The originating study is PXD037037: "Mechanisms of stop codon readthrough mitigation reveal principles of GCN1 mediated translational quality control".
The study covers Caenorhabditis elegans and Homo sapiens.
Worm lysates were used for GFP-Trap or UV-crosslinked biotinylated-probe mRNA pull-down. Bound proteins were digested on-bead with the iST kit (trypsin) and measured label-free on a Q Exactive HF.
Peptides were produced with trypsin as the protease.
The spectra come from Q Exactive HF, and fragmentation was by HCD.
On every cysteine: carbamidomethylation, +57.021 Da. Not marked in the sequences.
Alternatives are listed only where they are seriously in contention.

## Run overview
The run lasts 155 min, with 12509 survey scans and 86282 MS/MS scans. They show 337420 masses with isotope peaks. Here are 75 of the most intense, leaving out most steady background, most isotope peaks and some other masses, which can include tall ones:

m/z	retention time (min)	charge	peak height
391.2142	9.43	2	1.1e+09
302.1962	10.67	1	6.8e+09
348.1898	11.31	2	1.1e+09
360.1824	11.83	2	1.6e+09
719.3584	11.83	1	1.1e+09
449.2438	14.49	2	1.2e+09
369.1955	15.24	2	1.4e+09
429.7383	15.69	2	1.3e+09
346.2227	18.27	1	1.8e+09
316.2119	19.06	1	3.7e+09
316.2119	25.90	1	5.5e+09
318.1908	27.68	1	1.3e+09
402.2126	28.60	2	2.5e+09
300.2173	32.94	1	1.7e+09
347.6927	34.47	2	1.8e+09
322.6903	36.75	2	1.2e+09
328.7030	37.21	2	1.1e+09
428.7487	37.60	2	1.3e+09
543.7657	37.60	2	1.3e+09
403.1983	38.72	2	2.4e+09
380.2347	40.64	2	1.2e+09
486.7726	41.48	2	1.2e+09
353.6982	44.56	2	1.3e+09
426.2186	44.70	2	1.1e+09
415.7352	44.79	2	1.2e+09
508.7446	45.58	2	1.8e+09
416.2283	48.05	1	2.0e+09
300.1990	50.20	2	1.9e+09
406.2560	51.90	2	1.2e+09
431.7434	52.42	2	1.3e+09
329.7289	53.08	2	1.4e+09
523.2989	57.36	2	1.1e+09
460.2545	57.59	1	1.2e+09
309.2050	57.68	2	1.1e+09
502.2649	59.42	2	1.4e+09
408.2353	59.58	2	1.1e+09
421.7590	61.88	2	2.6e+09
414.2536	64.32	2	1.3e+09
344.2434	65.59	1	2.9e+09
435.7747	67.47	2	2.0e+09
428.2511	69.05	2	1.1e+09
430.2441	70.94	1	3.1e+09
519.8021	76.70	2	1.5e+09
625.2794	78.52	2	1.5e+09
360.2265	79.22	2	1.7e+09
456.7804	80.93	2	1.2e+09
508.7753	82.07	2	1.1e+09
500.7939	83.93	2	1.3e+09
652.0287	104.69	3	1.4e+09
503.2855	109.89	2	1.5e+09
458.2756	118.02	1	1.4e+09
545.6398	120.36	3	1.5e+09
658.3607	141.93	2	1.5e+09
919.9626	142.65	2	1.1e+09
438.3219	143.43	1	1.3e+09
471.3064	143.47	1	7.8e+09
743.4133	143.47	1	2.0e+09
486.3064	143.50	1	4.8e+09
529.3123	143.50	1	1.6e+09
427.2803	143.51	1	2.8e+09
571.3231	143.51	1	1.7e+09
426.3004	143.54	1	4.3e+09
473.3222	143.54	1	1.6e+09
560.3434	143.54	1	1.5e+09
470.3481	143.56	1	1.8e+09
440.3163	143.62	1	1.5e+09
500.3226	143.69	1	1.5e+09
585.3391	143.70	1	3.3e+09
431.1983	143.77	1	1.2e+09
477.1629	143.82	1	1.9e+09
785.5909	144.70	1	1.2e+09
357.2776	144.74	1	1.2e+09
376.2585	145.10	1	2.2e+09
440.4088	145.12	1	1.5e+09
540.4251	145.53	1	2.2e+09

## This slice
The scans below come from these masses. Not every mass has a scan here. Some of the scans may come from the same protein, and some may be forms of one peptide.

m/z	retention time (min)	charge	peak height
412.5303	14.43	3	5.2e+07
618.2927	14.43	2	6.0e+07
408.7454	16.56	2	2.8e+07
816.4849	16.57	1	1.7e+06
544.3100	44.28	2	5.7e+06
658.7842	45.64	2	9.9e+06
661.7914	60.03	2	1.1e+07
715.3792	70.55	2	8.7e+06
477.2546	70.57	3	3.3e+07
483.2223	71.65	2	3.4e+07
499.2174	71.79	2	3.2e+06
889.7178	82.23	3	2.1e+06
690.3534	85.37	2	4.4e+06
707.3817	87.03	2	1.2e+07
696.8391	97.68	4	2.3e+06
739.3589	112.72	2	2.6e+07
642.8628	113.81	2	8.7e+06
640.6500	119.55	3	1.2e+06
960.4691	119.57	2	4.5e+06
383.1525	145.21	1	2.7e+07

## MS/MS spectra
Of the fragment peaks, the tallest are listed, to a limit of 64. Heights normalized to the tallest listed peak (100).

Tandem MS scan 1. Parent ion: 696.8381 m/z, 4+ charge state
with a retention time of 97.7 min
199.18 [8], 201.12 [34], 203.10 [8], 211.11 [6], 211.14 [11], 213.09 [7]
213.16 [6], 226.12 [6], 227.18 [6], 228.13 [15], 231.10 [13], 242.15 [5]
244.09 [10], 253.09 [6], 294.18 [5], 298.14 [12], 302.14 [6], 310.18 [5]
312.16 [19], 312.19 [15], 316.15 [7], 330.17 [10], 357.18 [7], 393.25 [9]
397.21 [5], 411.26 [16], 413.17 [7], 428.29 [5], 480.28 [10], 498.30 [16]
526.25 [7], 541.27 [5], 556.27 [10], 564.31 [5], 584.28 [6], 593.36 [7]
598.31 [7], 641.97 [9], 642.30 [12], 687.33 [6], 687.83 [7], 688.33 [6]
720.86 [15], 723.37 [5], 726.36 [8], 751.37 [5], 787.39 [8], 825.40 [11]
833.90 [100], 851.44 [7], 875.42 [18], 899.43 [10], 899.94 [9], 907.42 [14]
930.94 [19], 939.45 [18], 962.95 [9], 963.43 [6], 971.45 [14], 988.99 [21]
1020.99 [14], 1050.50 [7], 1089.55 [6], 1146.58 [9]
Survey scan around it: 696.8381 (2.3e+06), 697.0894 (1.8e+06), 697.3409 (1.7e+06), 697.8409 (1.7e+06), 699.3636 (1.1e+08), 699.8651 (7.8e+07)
Annotation: 598.31 = y9²⁺, 720.86 = y11²⁺ +MN, 833.90 = y13²⁺ +PE, 556.27 = y13³⁺, 907.42 = y14²⁺ +M[Oxidation], 971.45 = y15²⁺ +Q, 1020.99 = y16²⁺ +V, 201.12 = b2 +VT, 330.17 = b3 +E, 825.40 = y13-NH3²⁺, 875.42 = y14-CH4SO²⁺, 939.45 = y15-CH4SO²⁺, 962.95 = y15-NH3²⁺, 988.99 = y16-CH4SO²⁺, 312.16 = b3-H2O, 526.25 = b5-H2O, 726.36 = b7-H2O, 298.14 = internal DSI-H2O, 302.14 = internal VDS, 316.15 = internal DSI, 357.18 = internal QEV
Candidate: VTEVDSIVQM[Oxidation]PEMNHQEVEELRR
Certainty: strong
Source protein: SKN-1 Dependent Zygotic transcript (sdz-27, Q93932)

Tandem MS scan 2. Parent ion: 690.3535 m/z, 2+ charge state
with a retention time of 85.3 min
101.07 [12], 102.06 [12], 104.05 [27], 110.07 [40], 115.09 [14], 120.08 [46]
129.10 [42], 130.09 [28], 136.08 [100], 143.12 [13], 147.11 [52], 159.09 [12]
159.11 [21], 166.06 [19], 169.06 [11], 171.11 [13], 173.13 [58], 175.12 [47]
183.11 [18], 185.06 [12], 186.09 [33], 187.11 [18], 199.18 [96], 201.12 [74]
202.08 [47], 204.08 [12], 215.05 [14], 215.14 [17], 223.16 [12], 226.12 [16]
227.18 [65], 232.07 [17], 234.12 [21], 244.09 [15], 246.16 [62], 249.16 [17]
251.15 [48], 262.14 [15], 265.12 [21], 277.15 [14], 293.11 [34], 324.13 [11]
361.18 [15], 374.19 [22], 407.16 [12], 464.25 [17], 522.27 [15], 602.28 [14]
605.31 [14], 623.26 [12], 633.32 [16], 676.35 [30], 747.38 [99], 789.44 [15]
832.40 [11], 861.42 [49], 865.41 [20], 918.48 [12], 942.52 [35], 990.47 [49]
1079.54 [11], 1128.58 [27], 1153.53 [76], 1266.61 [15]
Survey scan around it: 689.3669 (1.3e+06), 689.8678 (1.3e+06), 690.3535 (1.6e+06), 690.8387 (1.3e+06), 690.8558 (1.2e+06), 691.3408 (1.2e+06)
Annotation: 175.12 = y1 +R, 522.27 = y4 +FAE, 747.38 = y6 +PQ, 374.19 = y6²⁺, 861.42 = y7 +N, 990.47 = y8 +E, 1153.53 = y9 +Y, 1266.61 = y10 +L, 227.18 = b2 +IL, 633.32 = b5 +YEN, 199.18 = a2, 407.16 = internal YEN, 101.07 = immonium Q, 102.06 = immonium E, 120.08 = immonium F, 136.08 = immonium Y
Candidate: ILYENPQFAER
Certainty: very strong
Source protein: WW domain-containing protein ZK1098.1 (prp-40, P34600)

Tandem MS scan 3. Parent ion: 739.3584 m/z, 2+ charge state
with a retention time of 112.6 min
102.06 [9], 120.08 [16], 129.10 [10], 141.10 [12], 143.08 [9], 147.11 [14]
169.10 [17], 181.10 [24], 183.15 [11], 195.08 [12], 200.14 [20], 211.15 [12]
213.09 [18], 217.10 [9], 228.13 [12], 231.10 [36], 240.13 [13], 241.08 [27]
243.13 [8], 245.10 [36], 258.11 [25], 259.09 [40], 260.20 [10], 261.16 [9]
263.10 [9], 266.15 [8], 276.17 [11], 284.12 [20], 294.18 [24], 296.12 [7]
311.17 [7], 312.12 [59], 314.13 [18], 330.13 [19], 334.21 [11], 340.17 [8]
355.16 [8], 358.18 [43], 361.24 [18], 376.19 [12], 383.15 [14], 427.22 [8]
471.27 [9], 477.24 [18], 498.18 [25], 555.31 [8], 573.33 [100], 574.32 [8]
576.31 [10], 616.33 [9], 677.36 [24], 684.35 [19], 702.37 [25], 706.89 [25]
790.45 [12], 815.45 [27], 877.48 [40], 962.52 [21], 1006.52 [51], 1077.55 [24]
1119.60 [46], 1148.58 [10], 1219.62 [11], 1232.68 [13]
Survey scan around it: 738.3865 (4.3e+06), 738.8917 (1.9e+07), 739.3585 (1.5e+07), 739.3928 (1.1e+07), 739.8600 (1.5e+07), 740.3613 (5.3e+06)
Annotation: 147.11 = y1 +K, 260.20 = y2 +L, 361.24 = y3 +T, 573.33 = y5 +PD, 702.37 = y6 +E, 815.45 = y7 +L, 962.52 = y8 +F, 1077.55 = y9 +D, 1148.58 = y10 +A, 1219.62 = y11 +A, 259.09 = b2 +EE, 330.13 = b3 +A, 129.10 = y1-H2O, 555.31 = y5-H2O, 684.35 = y6-H2O, 241.08 = b2-H2O, 312.12 = b3-H2O, 383.15 = b4-H2O, 498.18 = b5-H2O, 102.06 = a1, 231.10 = a2, 143.08 = internal AA, 213.09 = internal PD, 243.13 = internal LE, 258.11 = internal AAD, 261.16 = internal FL, 263.10 = internal DF, 296.12 = internal PDT-H2O, 314.13 = internal PDT, 427.22 = internal PDTL, 120.08 = immonium F
Candidate: EEAADFLEPDTLK
Certainty: very strong
Source protein: Endoplasmin homolog (enpl-1, Q22235)

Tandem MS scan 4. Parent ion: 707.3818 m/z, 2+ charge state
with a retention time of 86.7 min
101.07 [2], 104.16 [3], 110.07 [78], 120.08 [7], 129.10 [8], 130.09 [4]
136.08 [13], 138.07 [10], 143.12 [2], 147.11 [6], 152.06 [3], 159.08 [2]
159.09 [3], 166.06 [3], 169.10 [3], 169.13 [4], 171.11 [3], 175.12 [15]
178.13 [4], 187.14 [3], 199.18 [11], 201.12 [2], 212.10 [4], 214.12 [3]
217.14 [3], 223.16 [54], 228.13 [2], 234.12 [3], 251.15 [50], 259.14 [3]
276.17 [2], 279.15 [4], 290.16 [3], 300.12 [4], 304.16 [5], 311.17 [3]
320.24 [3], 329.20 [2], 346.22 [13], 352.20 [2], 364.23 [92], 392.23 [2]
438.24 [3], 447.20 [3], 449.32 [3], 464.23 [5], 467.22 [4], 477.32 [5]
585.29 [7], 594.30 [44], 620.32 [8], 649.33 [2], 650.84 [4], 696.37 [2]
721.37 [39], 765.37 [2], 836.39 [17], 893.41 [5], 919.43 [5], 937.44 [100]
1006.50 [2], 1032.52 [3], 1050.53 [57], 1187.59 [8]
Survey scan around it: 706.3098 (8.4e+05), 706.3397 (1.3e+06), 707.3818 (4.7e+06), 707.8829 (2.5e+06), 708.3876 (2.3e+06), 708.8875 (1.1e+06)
Annotation: 175.12 = y1 +R, 276.17 = y2 +T, 464.23 = y4 +GM, 620.32 = y6 +GV, 721.37 = y7 +T, 836.39 = y8 +D, 937.44 = y9 +T, 1050.53 = y10 +I, 1187.59 = y11 +H, 594.30 = y11²⁺, 650.84 = y12²⁺ +L, 364.23 = b3 +LLH, 477.32 = b4 +I, 259.14 = y2-NH3, 447.20 = y4-NH3, 919.43 = y9-H2O, 1032.52 = y10-H2O, 585.29 = y11-H2O²⁺, 346.22 = b3-H2O, 199.18 = a2, 449.32 = a4, 159.08 = internal TG, 214.12 = internal GVG, 223.16 = internal LH-CO, 251.15 = internal LH, 352.20 = internal HIT, 467.22 = internal HITD, 110.07 = immonium H
Candidate: LLHITDTGVGMTR
Certainty: very strong
Source protein: Endoplasmin homolog (enpl-1, Q22235)

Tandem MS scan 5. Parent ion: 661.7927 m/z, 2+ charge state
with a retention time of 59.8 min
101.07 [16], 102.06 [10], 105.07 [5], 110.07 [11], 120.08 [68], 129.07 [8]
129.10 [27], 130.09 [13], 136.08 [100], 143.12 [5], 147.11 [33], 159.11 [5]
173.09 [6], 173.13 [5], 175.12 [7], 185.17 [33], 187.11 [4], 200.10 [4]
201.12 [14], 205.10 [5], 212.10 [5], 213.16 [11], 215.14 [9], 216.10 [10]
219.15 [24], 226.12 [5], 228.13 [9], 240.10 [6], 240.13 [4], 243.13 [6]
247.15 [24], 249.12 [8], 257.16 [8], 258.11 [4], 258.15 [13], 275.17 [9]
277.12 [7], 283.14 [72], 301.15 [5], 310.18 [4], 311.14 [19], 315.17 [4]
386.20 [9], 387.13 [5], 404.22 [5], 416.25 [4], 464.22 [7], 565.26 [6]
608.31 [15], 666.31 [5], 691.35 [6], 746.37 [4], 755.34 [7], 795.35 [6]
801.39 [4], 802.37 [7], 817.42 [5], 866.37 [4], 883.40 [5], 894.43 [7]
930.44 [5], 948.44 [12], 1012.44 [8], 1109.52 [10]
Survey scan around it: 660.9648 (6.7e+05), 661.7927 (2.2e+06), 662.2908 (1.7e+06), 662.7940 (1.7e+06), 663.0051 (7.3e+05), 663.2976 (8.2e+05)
Annotation: 147.11 = y1 +K, 275.17 = y2 +Q, 404.22 = y3 +E, 608.31 = y5 +GF, 755.34 = y6 +M[Oxidation], 883.40 = y7 +Q, 1012.44 = y8 +E, 311.14 = b2 +YF, 129.10 = y1-H2O, 130.09 = y1-NH3, 257.16 = y2-H2O, 258.15 = y2-NH3, 386.20 = y3-H2O, 866.37 = y7-NH3, 948.44 = y8-CH4SO, 283.14 = a2, 205.10 = internal GF, 240.10 = internal EQ-H2O, 249.12 = internal FE-CO, 258.11 = internal EQ, 277.12 = internal FE, 101.07 = immonium Q, 102.06 = immonium E, 120.08 = immonium F, 136.08 = immonium Y
Candidate: YFEQM[Oxidation]GFEQK
Certainty: very strong
Source protein: SKN-1 Dependent Zygotic transcript (sdz-27, Q93932)

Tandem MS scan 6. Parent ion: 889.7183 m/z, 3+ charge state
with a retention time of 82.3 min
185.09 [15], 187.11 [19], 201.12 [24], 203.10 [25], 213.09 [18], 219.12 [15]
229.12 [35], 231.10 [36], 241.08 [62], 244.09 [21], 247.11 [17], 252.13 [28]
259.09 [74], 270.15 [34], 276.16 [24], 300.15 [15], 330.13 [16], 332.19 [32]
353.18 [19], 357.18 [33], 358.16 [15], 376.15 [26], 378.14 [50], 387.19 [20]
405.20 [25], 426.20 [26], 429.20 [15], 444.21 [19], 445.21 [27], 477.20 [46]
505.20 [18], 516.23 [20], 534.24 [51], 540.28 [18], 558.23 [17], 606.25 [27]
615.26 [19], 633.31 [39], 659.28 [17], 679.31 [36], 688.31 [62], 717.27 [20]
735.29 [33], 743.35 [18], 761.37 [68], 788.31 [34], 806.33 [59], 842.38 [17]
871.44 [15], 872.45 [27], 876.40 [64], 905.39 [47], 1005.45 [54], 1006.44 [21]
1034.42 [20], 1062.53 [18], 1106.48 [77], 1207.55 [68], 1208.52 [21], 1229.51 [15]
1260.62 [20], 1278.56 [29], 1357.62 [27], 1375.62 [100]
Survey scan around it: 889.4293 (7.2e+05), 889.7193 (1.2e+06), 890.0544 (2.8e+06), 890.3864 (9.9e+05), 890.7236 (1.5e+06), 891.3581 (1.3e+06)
Annotation: 276.16 = y2 +EK, 405.20 = y3 +E, 203.10 = y3²⁺, 534.24 = y4 +E, 633.31 = y5 +V, 761.37 = y7 +GA, 876.40 = y8 +D, 1005.45 = y9 +E, 1106.48 = y10 +T, 1207.55 = y11 +T, 1278.56 = y12 +A, 1375.62 = y13 +P, 688.31 = y13²⁺, 231.10 = b2 +TE, 378.14 = b3 +M[Oxidation], 477.20 = b4 +V, 606.25 = b5 +E, 735.29 = b6 +E, 806.33 = b7 +A, 905.39 = b8 +V, 387.19 = y3-H2O, 516.23 = y4-H2O, 743.35 = y7-H2O, 1357.62 = y13-H2O, 679.31 = y13-H2O²⁺, 213.09 = b2-H2O, 717.27 = b6-H2O, 788.31 = b7-H2O, 201.12 = internal VE-CO, 219.12 = internal M[Oxidation]V-CO, 229.12 = internal VE, 241.08 = internal EE-H2O, 244.09 = internal DGA, 247.11 = internal M[Oxidation]V, 252.13 = internal PAT-H2O, 259.09 = internal EE, 270.15 = internal PAT, 300.15 = internal EAV, 330.13 = internal EEA, 357.18 = internal GAVE, 358.16 = internal VEE, 376.15 = internal EM[Oxidation]V, 429.20 = internal VEEA, 505.20 = internal EM[Oxidation]VE, 615.26 = internal PATTED
Candidate: TEM[Oxidation]VEEAVEEEPATTEDGAVEEEK
Certainty: very strong
Source protein: Endoplasmin homolog (enpl-1, Q22235)

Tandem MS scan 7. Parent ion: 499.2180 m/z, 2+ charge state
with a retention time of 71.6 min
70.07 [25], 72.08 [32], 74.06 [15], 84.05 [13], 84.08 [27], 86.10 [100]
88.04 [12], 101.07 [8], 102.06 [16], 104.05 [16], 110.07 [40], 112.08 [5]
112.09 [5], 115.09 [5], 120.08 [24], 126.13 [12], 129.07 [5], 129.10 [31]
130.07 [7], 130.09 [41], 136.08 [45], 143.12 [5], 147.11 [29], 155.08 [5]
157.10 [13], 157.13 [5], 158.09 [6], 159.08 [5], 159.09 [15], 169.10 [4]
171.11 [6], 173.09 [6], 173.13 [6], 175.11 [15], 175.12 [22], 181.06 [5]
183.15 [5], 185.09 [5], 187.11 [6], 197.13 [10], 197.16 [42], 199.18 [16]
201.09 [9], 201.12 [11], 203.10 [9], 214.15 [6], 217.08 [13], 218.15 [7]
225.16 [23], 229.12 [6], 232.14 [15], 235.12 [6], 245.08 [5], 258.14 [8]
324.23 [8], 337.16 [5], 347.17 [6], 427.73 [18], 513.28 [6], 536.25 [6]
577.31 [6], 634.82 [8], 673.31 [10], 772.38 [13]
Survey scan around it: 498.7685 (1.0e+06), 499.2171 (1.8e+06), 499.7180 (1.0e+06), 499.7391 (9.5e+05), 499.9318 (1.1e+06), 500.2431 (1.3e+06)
Annotation: none
Candidate: unknown

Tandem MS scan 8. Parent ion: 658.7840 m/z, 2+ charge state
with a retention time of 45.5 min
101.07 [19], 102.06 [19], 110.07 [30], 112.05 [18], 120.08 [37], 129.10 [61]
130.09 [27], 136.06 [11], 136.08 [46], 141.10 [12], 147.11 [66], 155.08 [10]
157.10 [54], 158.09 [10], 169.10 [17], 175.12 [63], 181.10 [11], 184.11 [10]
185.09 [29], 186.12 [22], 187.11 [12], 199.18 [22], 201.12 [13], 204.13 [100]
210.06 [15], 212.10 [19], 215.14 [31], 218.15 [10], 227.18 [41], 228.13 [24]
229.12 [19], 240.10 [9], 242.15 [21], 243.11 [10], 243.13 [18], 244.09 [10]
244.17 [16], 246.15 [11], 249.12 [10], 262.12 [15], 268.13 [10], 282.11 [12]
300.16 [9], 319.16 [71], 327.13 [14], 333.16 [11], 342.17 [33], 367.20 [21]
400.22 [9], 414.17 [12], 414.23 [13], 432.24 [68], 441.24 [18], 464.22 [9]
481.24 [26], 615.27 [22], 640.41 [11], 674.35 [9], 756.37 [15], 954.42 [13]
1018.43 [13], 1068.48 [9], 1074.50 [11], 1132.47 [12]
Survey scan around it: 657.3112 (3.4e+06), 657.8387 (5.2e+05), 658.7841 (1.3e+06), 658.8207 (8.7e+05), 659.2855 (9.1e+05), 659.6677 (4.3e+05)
Annotation: 147.11 = y1 +K, 204.13 = y2 +G, 367.20 = y3 +Y, 481.24 = y4 +N, 756.37 = y6 +FQ, 1018.43 = y8 +DM[Oxidation], 1132.47 = y9 +N, 615.27 = y10²⁺ +P, 185.09 = b2 +SP, 414.17 = b4 +ND, 129.10 = y1-H2O, 130.09 = y1-NH3, 186.12 = y2-H2O, 187.11 = y2-NH3, 464.22 = y4-NH3, 1068.48 = y9-CH4SO, 282.11 = b3-NH3, 157.10 = a2, 327.13 = internal PND, 101.07 = immonium Q, 120.08 = immonium F, 136.08 = immonium Y
Candidate: SPNDM[Oxidation]FQNYGK
Certainty: very strong
Source protein: Endoplasmin homolog (enpl-1, Q22235)

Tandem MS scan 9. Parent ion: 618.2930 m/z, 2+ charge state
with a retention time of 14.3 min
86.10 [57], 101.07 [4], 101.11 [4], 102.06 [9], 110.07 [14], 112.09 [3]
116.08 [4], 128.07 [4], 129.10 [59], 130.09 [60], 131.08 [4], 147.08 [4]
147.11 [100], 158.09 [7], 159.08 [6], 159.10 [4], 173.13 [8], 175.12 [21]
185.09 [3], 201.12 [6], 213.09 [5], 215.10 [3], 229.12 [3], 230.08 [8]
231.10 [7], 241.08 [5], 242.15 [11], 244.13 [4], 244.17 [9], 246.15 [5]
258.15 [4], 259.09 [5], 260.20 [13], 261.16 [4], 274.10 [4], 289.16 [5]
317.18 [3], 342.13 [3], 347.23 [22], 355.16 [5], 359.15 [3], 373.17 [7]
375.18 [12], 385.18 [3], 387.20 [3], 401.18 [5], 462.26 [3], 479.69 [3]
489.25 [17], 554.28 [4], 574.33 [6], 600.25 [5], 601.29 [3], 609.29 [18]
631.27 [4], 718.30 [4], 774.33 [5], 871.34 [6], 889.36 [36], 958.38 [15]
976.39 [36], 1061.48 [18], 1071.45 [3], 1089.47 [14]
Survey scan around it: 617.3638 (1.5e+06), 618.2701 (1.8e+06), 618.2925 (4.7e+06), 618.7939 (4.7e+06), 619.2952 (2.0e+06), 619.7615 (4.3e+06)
Annotation: 147.11 = y1 +K, 260.20 = y2 +I, 347.23 = y3 +S, 462.26 = y4 +D, 489.25 = y8²⁺, 259.09 = b2 +EE, 774.33 = b6, 889.36 = b7 +D, 976.39 = b8 +S, 1089.47 = b9 +I, 129.10 = y1-H2O, 130.09 = y1-NH3, 241.08 = b2-H2O, 342.13 = b3-H2O, 871.34 = b7-H2O, 958.38 = b8-H2O, 479.69 = b8-H2O²⁺, 1071.45 = b9-H2O, 102.06 = a1, 231.10 = a2, 1061.48 = a9, 609.29 = p-H2O²⁺, 173.13 = internal SI-CO, 201.12 = internal SI, 387.20 = internal ETR, 86.10 = immonium L/I, 101.11 = immonium K, 112.09 = immonium R-NH3
Candidate: EETREEDSIK
Certainty: very strong
Source protein: Endoplasmin homolog (enpl-1, Q22235)

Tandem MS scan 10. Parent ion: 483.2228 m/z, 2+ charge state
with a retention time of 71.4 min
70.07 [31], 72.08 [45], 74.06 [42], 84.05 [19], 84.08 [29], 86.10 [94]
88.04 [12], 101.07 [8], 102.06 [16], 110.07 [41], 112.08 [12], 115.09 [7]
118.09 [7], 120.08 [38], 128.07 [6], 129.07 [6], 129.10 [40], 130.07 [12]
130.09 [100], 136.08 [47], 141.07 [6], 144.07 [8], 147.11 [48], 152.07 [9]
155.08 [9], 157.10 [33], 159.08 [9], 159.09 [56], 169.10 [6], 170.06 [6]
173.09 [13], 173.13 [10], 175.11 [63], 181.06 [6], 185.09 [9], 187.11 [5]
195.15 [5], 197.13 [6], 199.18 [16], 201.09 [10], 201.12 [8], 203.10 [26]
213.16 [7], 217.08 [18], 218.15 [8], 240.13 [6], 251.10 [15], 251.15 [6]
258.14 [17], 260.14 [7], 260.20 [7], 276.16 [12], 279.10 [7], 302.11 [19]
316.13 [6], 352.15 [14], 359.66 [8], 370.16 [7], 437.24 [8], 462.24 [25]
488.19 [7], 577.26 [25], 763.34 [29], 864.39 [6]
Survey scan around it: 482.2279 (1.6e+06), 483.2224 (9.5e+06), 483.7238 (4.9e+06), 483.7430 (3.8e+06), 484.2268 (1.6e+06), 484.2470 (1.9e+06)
Annotation: 147.11 = y1 +K, 276.16 = y2 +E, 462.24 = y3 +W, 577.26 = y4 +D, 763.34 = y5 +W, 864.39 = y6 +T, 203.10 = b2 +TT, 129.10 = y1-H2O, 130.09 = y1-NH3, 258.14 = y2-H2O, 185.09 = b2-H2O, 74.06 = a1, 175.11 = a2, 488.19 = internal WDW, 84.05 = immonium E-H2O, 84.08 = immonium K-NH3, 88.04 = immonium D, 102.06 = immonium E, 159.09 = immonium W
Candidate: TTWDWEK
Certainty: very strong
Source protein: Endoplasmin homolog (enpl-1, Q22235)

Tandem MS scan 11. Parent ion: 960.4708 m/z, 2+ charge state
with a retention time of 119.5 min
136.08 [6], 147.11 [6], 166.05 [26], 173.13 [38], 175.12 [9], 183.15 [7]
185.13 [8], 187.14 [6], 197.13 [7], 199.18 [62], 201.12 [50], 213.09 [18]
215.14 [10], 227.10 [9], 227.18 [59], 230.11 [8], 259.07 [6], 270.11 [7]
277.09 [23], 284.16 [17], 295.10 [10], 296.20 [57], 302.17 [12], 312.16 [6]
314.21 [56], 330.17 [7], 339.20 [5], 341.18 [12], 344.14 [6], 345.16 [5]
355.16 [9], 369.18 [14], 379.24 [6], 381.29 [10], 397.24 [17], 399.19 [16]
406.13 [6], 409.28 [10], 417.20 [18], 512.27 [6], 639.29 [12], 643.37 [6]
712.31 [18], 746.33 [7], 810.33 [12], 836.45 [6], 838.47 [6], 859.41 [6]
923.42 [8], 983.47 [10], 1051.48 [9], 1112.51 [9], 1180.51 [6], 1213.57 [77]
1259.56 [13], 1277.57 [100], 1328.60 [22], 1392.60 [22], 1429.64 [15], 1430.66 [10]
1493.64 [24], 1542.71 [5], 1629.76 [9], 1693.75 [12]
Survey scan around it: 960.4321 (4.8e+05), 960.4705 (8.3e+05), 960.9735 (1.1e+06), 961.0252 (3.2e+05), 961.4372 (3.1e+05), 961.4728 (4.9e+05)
Annotation: 166.05 = y1 +M[Oxidation], 295.10 = y2 +E, 810.33 = y6, 923.42 = y7 +L, 1051.48 = y8 +Q, 1180.51 = y9 +E, 1277.57 = y10 +P, 639.29 = y10²⁺, 1392.60 = y11 +D, 1493.64 = y12 +T, 1693.75 = y14 +SL, 227.18 = b2 +LL, 314.21 = b3 +S, 643.37 = b6 +LTD, 277.09 = y2-H2O, 406.13 = y3-H2O, 746.33 = y6-CH4SO, 1213.57 = y10-CH4SO, 1259.56 = y10-H2O, 1328.60 = y11-CH4SO, 1429.64 = y12-CH4SO, 1629.76 = y14-CH4SO, 296.20 = b3-H2O, 409.28 = b4-H2O, 199.18 = a2, 173.13 = internal LS-CO, 187.14 = internal LT-CO, 197.13 = internal LT-H2O, 201.12 = internal LS, 213.09 = internal DP, 215.14 = internal LT, 227.10 = internal PE, 284.16 = internal SLT-H2O, 302.17 = internal SLT, 312.16 = internal LTD-H2O, 330.17 = internal LTD, 355.16 = internal PEQ, 417.20 = internal SLTD
Candidate: LLSLTDPEQLRETEEM[Oxidation]
Certainty: very strong
Source protein: Endoplasmin homolog (enpl-1, Q22235)

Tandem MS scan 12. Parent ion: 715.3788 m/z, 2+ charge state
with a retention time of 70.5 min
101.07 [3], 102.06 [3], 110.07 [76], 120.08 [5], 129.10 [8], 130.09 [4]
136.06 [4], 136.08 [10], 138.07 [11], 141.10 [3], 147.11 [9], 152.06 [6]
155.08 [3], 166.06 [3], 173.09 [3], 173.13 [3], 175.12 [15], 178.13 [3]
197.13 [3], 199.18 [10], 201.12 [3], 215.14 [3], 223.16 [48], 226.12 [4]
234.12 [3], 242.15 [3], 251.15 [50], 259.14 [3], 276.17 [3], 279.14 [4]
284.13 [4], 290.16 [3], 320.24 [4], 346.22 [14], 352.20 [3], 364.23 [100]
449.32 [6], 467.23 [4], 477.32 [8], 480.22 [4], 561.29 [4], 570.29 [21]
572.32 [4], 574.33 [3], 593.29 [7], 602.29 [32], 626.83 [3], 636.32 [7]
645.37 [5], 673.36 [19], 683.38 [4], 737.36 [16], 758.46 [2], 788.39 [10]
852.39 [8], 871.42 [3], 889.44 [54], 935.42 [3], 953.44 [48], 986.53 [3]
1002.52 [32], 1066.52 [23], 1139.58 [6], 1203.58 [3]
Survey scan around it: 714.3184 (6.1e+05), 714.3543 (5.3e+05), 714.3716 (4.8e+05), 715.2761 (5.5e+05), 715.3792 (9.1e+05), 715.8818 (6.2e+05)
Against scan 4, this peptide measures about 15.99 Da heavier. The peaks in common include scan 4's b3, b4, y1 and y2. Shifted by that mass: that scan's y4 to 480.22, y6 to 636.32, y7 to 737.36, y8 to 852.39, y9 to 953.44.
Annotation: 175.12 = y1 +R, 276.17 = y2 +T, 480.22 = y4 +GM[Oxidation], 636.32 = y6 +GV, 737.36 = y7 +T, 852.39 = y8 +D, 953.44 = y9 +T, 1066.52 = y10 +I, 1203.58 = y11 +H, 602.29 = y11²⁺, 364.23 = b3 +LLH, 477.32 = b4 +I, 259.14 = y2-NH3, 572.32 = y6-CH4SO, 673.36 = y7-CH4SO, 788.39 = y8-CH4SO, 889.44 = y9-CH4SO, 935.42 = y9-H2O, 1002.52 = y10-CH4SO, 1139.58 = y11-CH4SO, 570.29 = y11-CH4SO²⁺, 593.29 = y11-H2O²⁺, 346.22 = b3-H2O, 199.18 = a2, 449.32 = a4, 683.38 = p-CH4SO²⁺, 197.13 = internal IT-H2O, 215.14 = internal IT, 223.16 = internal LH-CO, 251.15 = internal LH, 352.20 = internal HIT, 467.23 = internal HITD, 110.07 = immonium H
Candidate: LLHITDTGVGM[Oxidation]TR
Certainty: very strong
Source protein: Endoplasmin homolog (enpl-1, Q22235)

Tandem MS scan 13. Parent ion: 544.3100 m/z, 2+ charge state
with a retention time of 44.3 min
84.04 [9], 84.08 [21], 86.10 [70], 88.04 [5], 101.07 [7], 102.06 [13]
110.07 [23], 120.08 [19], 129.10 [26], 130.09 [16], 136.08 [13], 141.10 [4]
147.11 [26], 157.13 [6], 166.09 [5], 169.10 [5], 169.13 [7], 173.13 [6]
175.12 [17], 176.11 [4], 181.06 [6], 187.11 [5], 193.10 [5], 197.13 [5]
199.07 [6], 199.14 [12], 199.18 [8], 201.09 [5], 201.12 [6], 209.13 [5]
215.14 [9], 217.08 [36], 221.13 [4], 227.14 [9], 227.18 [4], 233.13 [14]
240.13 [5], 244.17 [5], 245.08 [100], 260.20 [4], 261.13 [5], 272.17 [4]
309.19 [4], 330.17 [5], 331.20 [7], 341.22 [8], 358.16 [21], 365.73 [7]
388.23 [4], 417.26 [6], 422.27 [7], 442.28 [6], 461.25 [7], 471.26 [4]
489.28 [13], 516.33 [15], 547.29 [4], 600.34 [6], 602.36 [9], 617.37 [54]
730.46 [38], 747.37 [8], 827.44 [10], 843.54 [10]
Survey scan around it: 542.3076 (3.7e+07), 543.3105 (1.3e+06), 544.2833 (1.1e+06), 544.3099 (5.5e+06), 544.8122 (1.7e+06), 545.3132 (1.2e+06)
Annotation: 147.11 = y1 +K, 417.26 = y3 +NR, 516.33 = y4 +V, 617.37 = y5 +T, 309.19 = y5²⁺, 730.46 = y6 +L, 365.73 = y6²⁺, 843.54 = y7 +L, 422.27 = y7²⁺, 245.08 = b2 +DE, 358.16 = b3 +L, 129.10 = y1-H2O, 130.09 = y1-NH3, 600.34 = y5-NH3, 88.04 = a1, 217.08 = a2, 330.17 = a3, 173.13 = internal TV-CO, 197.13 = internal LT-H2O, 199.18 = internal LL-CO, 201.12 = internal TV, 215.14 = internal LT, 227.18 = internal LL, 84.04 = immonium E-H2O, 84.08 = immonium K-NH3, 86.10 = immonium L/I, 102.06 = immonium E
Candidate: DELLTVNRK
Certainty: very strong
Source protein: Uncharacterized protein B0272.4 (B0272.4, P41942)

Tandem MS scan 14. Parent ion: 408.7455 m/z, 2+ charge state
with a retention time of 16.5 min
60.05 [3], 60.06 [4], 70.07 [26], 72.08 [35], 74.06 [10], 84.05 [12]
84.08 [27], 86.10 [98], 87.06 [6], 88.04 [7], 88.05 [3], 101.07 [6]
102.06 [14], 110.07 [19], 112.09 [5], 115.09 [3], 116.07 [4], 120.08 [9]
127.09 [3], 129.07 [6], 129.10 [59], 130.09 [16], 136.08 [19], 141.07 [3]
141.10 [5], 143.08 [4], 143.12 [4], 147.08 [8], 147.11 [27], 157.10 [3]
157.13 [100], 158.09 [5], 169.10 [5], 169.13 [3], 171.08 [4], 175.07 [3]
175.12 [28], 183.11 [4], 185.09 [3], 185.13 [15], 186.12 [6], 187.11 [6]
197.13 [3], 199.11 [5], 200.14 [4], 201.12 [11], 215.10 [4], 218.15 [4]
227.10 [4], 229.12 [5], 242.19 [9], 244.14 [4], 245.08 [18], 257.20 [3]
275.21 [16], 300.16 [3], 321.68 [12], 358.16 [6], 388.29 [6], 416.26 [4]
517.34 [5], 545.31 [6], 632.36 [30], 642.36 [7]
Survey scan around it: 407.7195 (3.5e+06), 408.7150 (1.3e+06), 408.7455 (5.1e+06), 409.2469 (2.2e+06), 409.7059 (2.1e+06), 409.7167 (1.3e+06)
Annotation: 147.11 = y1 +K, 275.21 = y2 +K, 388.29 = y3 +I, 517.34 = y4 +E, 632.36 = y5 +D, 185.13 = b2 +AI, 300.16 = b3 +D, 129.10 = y1-H2O, 130.09 = y1-NH3, 257.20 = y2-H2O, 157.13 = a2, 358.16 = internal IDE, 84.05 = immonium E-H2O, 84.08 = immonium K-NH3, 86.10 = immonium L/I, 88.04 = immonium D, 102.06 = immonium E
Candidate: AIDEIKK
Certainty: strong
Source protein: Large ribosomal subunit protein eL31 (rpl-31, Q9U332) (or a close relative)

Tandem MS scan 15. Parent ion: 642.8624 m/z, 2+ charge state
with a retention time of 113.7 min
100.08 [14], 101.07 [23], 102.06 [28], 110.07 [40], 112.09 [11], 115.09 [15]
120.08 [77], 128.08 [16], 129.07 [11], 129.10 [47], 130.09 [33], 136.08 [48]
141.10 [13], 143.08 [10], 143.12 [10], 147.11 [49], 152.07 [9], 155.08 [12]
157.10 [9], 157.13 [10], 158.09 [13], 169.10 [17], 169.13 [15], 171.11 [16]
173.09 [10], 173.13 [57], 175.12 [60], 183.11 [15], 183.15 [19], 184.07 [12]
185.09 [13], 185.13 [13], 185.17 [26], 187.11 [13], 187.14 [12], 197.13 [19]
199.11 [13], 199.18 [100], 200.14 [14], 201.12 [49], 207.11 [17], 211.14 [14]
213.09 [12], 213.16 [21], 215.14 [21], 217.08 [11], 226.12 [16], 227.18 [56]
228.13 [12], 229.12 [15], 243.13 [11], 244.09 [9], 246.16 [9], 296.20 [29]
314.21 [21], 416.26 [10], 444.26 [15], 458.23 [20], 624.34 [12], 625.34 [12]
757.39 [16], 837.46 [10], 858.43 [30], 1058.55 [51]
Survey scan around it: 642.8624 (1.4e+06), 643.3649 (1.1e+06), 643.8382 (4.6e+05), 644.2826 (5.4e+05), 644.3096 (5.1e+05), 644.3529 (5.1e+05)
Relative to scan 11, this peptide measures about 635.22 Da lighter. Recurring here: scan 11's b2 and b3. Shifted by that mass: that scan's y8 to 416.26 (y3 here), y11 to 757.39 (y6 here), y12 to 858.43 (y7 here), y14 to 1058.55 (y9 here).
Annotation: 175.12 = y1 +R, 416.26 = y3 +QL, 757.39 = y6 +DPE, 858.43 = y7 +T, 1058.55 = y9 +SL, 227.18 = b2 +LL, 314.21 = b3 +S, 158.09 = y1-NH3, 624.34 = y5-H2O, 625.34 = y5-NH3, 296.20 = b3-H2O, 199.18 = a2, 101.07 = immonium Q, 102.06 = immonium E, 112.09 = immonium R-NH3
Candidate: LLSLTDPEQLR
Certainty: very strong
Source protein: Endoplasmin homolog (enpl-1, Q22235)

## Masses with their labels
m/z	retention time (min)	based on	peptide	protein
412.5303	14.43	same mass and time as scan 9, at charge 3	EETREEDSIK	enpl-1
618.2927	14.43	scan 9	EETREEDSIK	enpl-1
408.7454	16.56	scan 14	AIDEIKK	rpl-31 (or a close relative)
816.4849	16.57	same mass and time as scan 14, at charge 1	AIDEIKK	rpl-31 (or a close relative)
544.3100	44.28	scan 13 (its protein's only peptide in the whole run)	DELLTVNRK	B0272.4 (rests on one peptide)
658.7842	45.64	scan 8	SPNDM[Oxidation]FQNYGK	enpl-1
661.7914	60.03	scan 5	YFEQM[Oxidation]GFEQK	sdz-27
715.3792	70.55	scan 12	LLHITDTGVGM[Oxidation]TR	enpl-1
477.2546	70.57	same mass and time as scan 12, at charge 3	LLHITDTGVGM[Oxidation]TR	enpl-1
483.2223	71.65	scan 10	TTWDWEK	enpl-1
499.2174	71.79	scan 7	unknown	-
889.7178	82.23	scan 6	TEM[Oxidation]VEEAVEEEPATTEDGAVEEEK	enpl-1
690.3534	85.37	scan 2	ILYENPQFAER	prp-40
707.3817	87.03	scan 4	LLHITDTGVGMTR	enpl-1
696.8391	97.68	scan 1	VTEVDSIVQM[Oxidation]PEMNHQEVEELRR	sdz-27
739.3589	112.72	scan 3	EEAADFLEPDTLK	enpl-1
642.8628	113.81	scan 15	LLSLTDPEQLR	enpl-1
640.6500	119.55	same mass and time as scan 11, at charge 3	LLSLTDPEQLRETEEM[Oxidation]	enpl-1
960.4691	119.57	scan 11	LLSLTDPEQLRETEEM[Oxidation]	enpl-1
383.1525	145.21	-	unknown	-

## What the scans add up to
- Scans 1 and 5: 2 peptides of SKN-1 Dependent Zygotic transcript (sdz-27, Q93932). These scans cover residues 41-50 and 111-133 of its 206 residues.
- Scans 3, 4, 6, 8, 9, 10, 11, 12 and 15: 8 peptides of Endoplasmin homolog (enpl-1, Q22235). These scans cover residues 36-45, 105-120, 132-144, 241-253, 274-297, 308-314 and 372-382 of its 760 residues.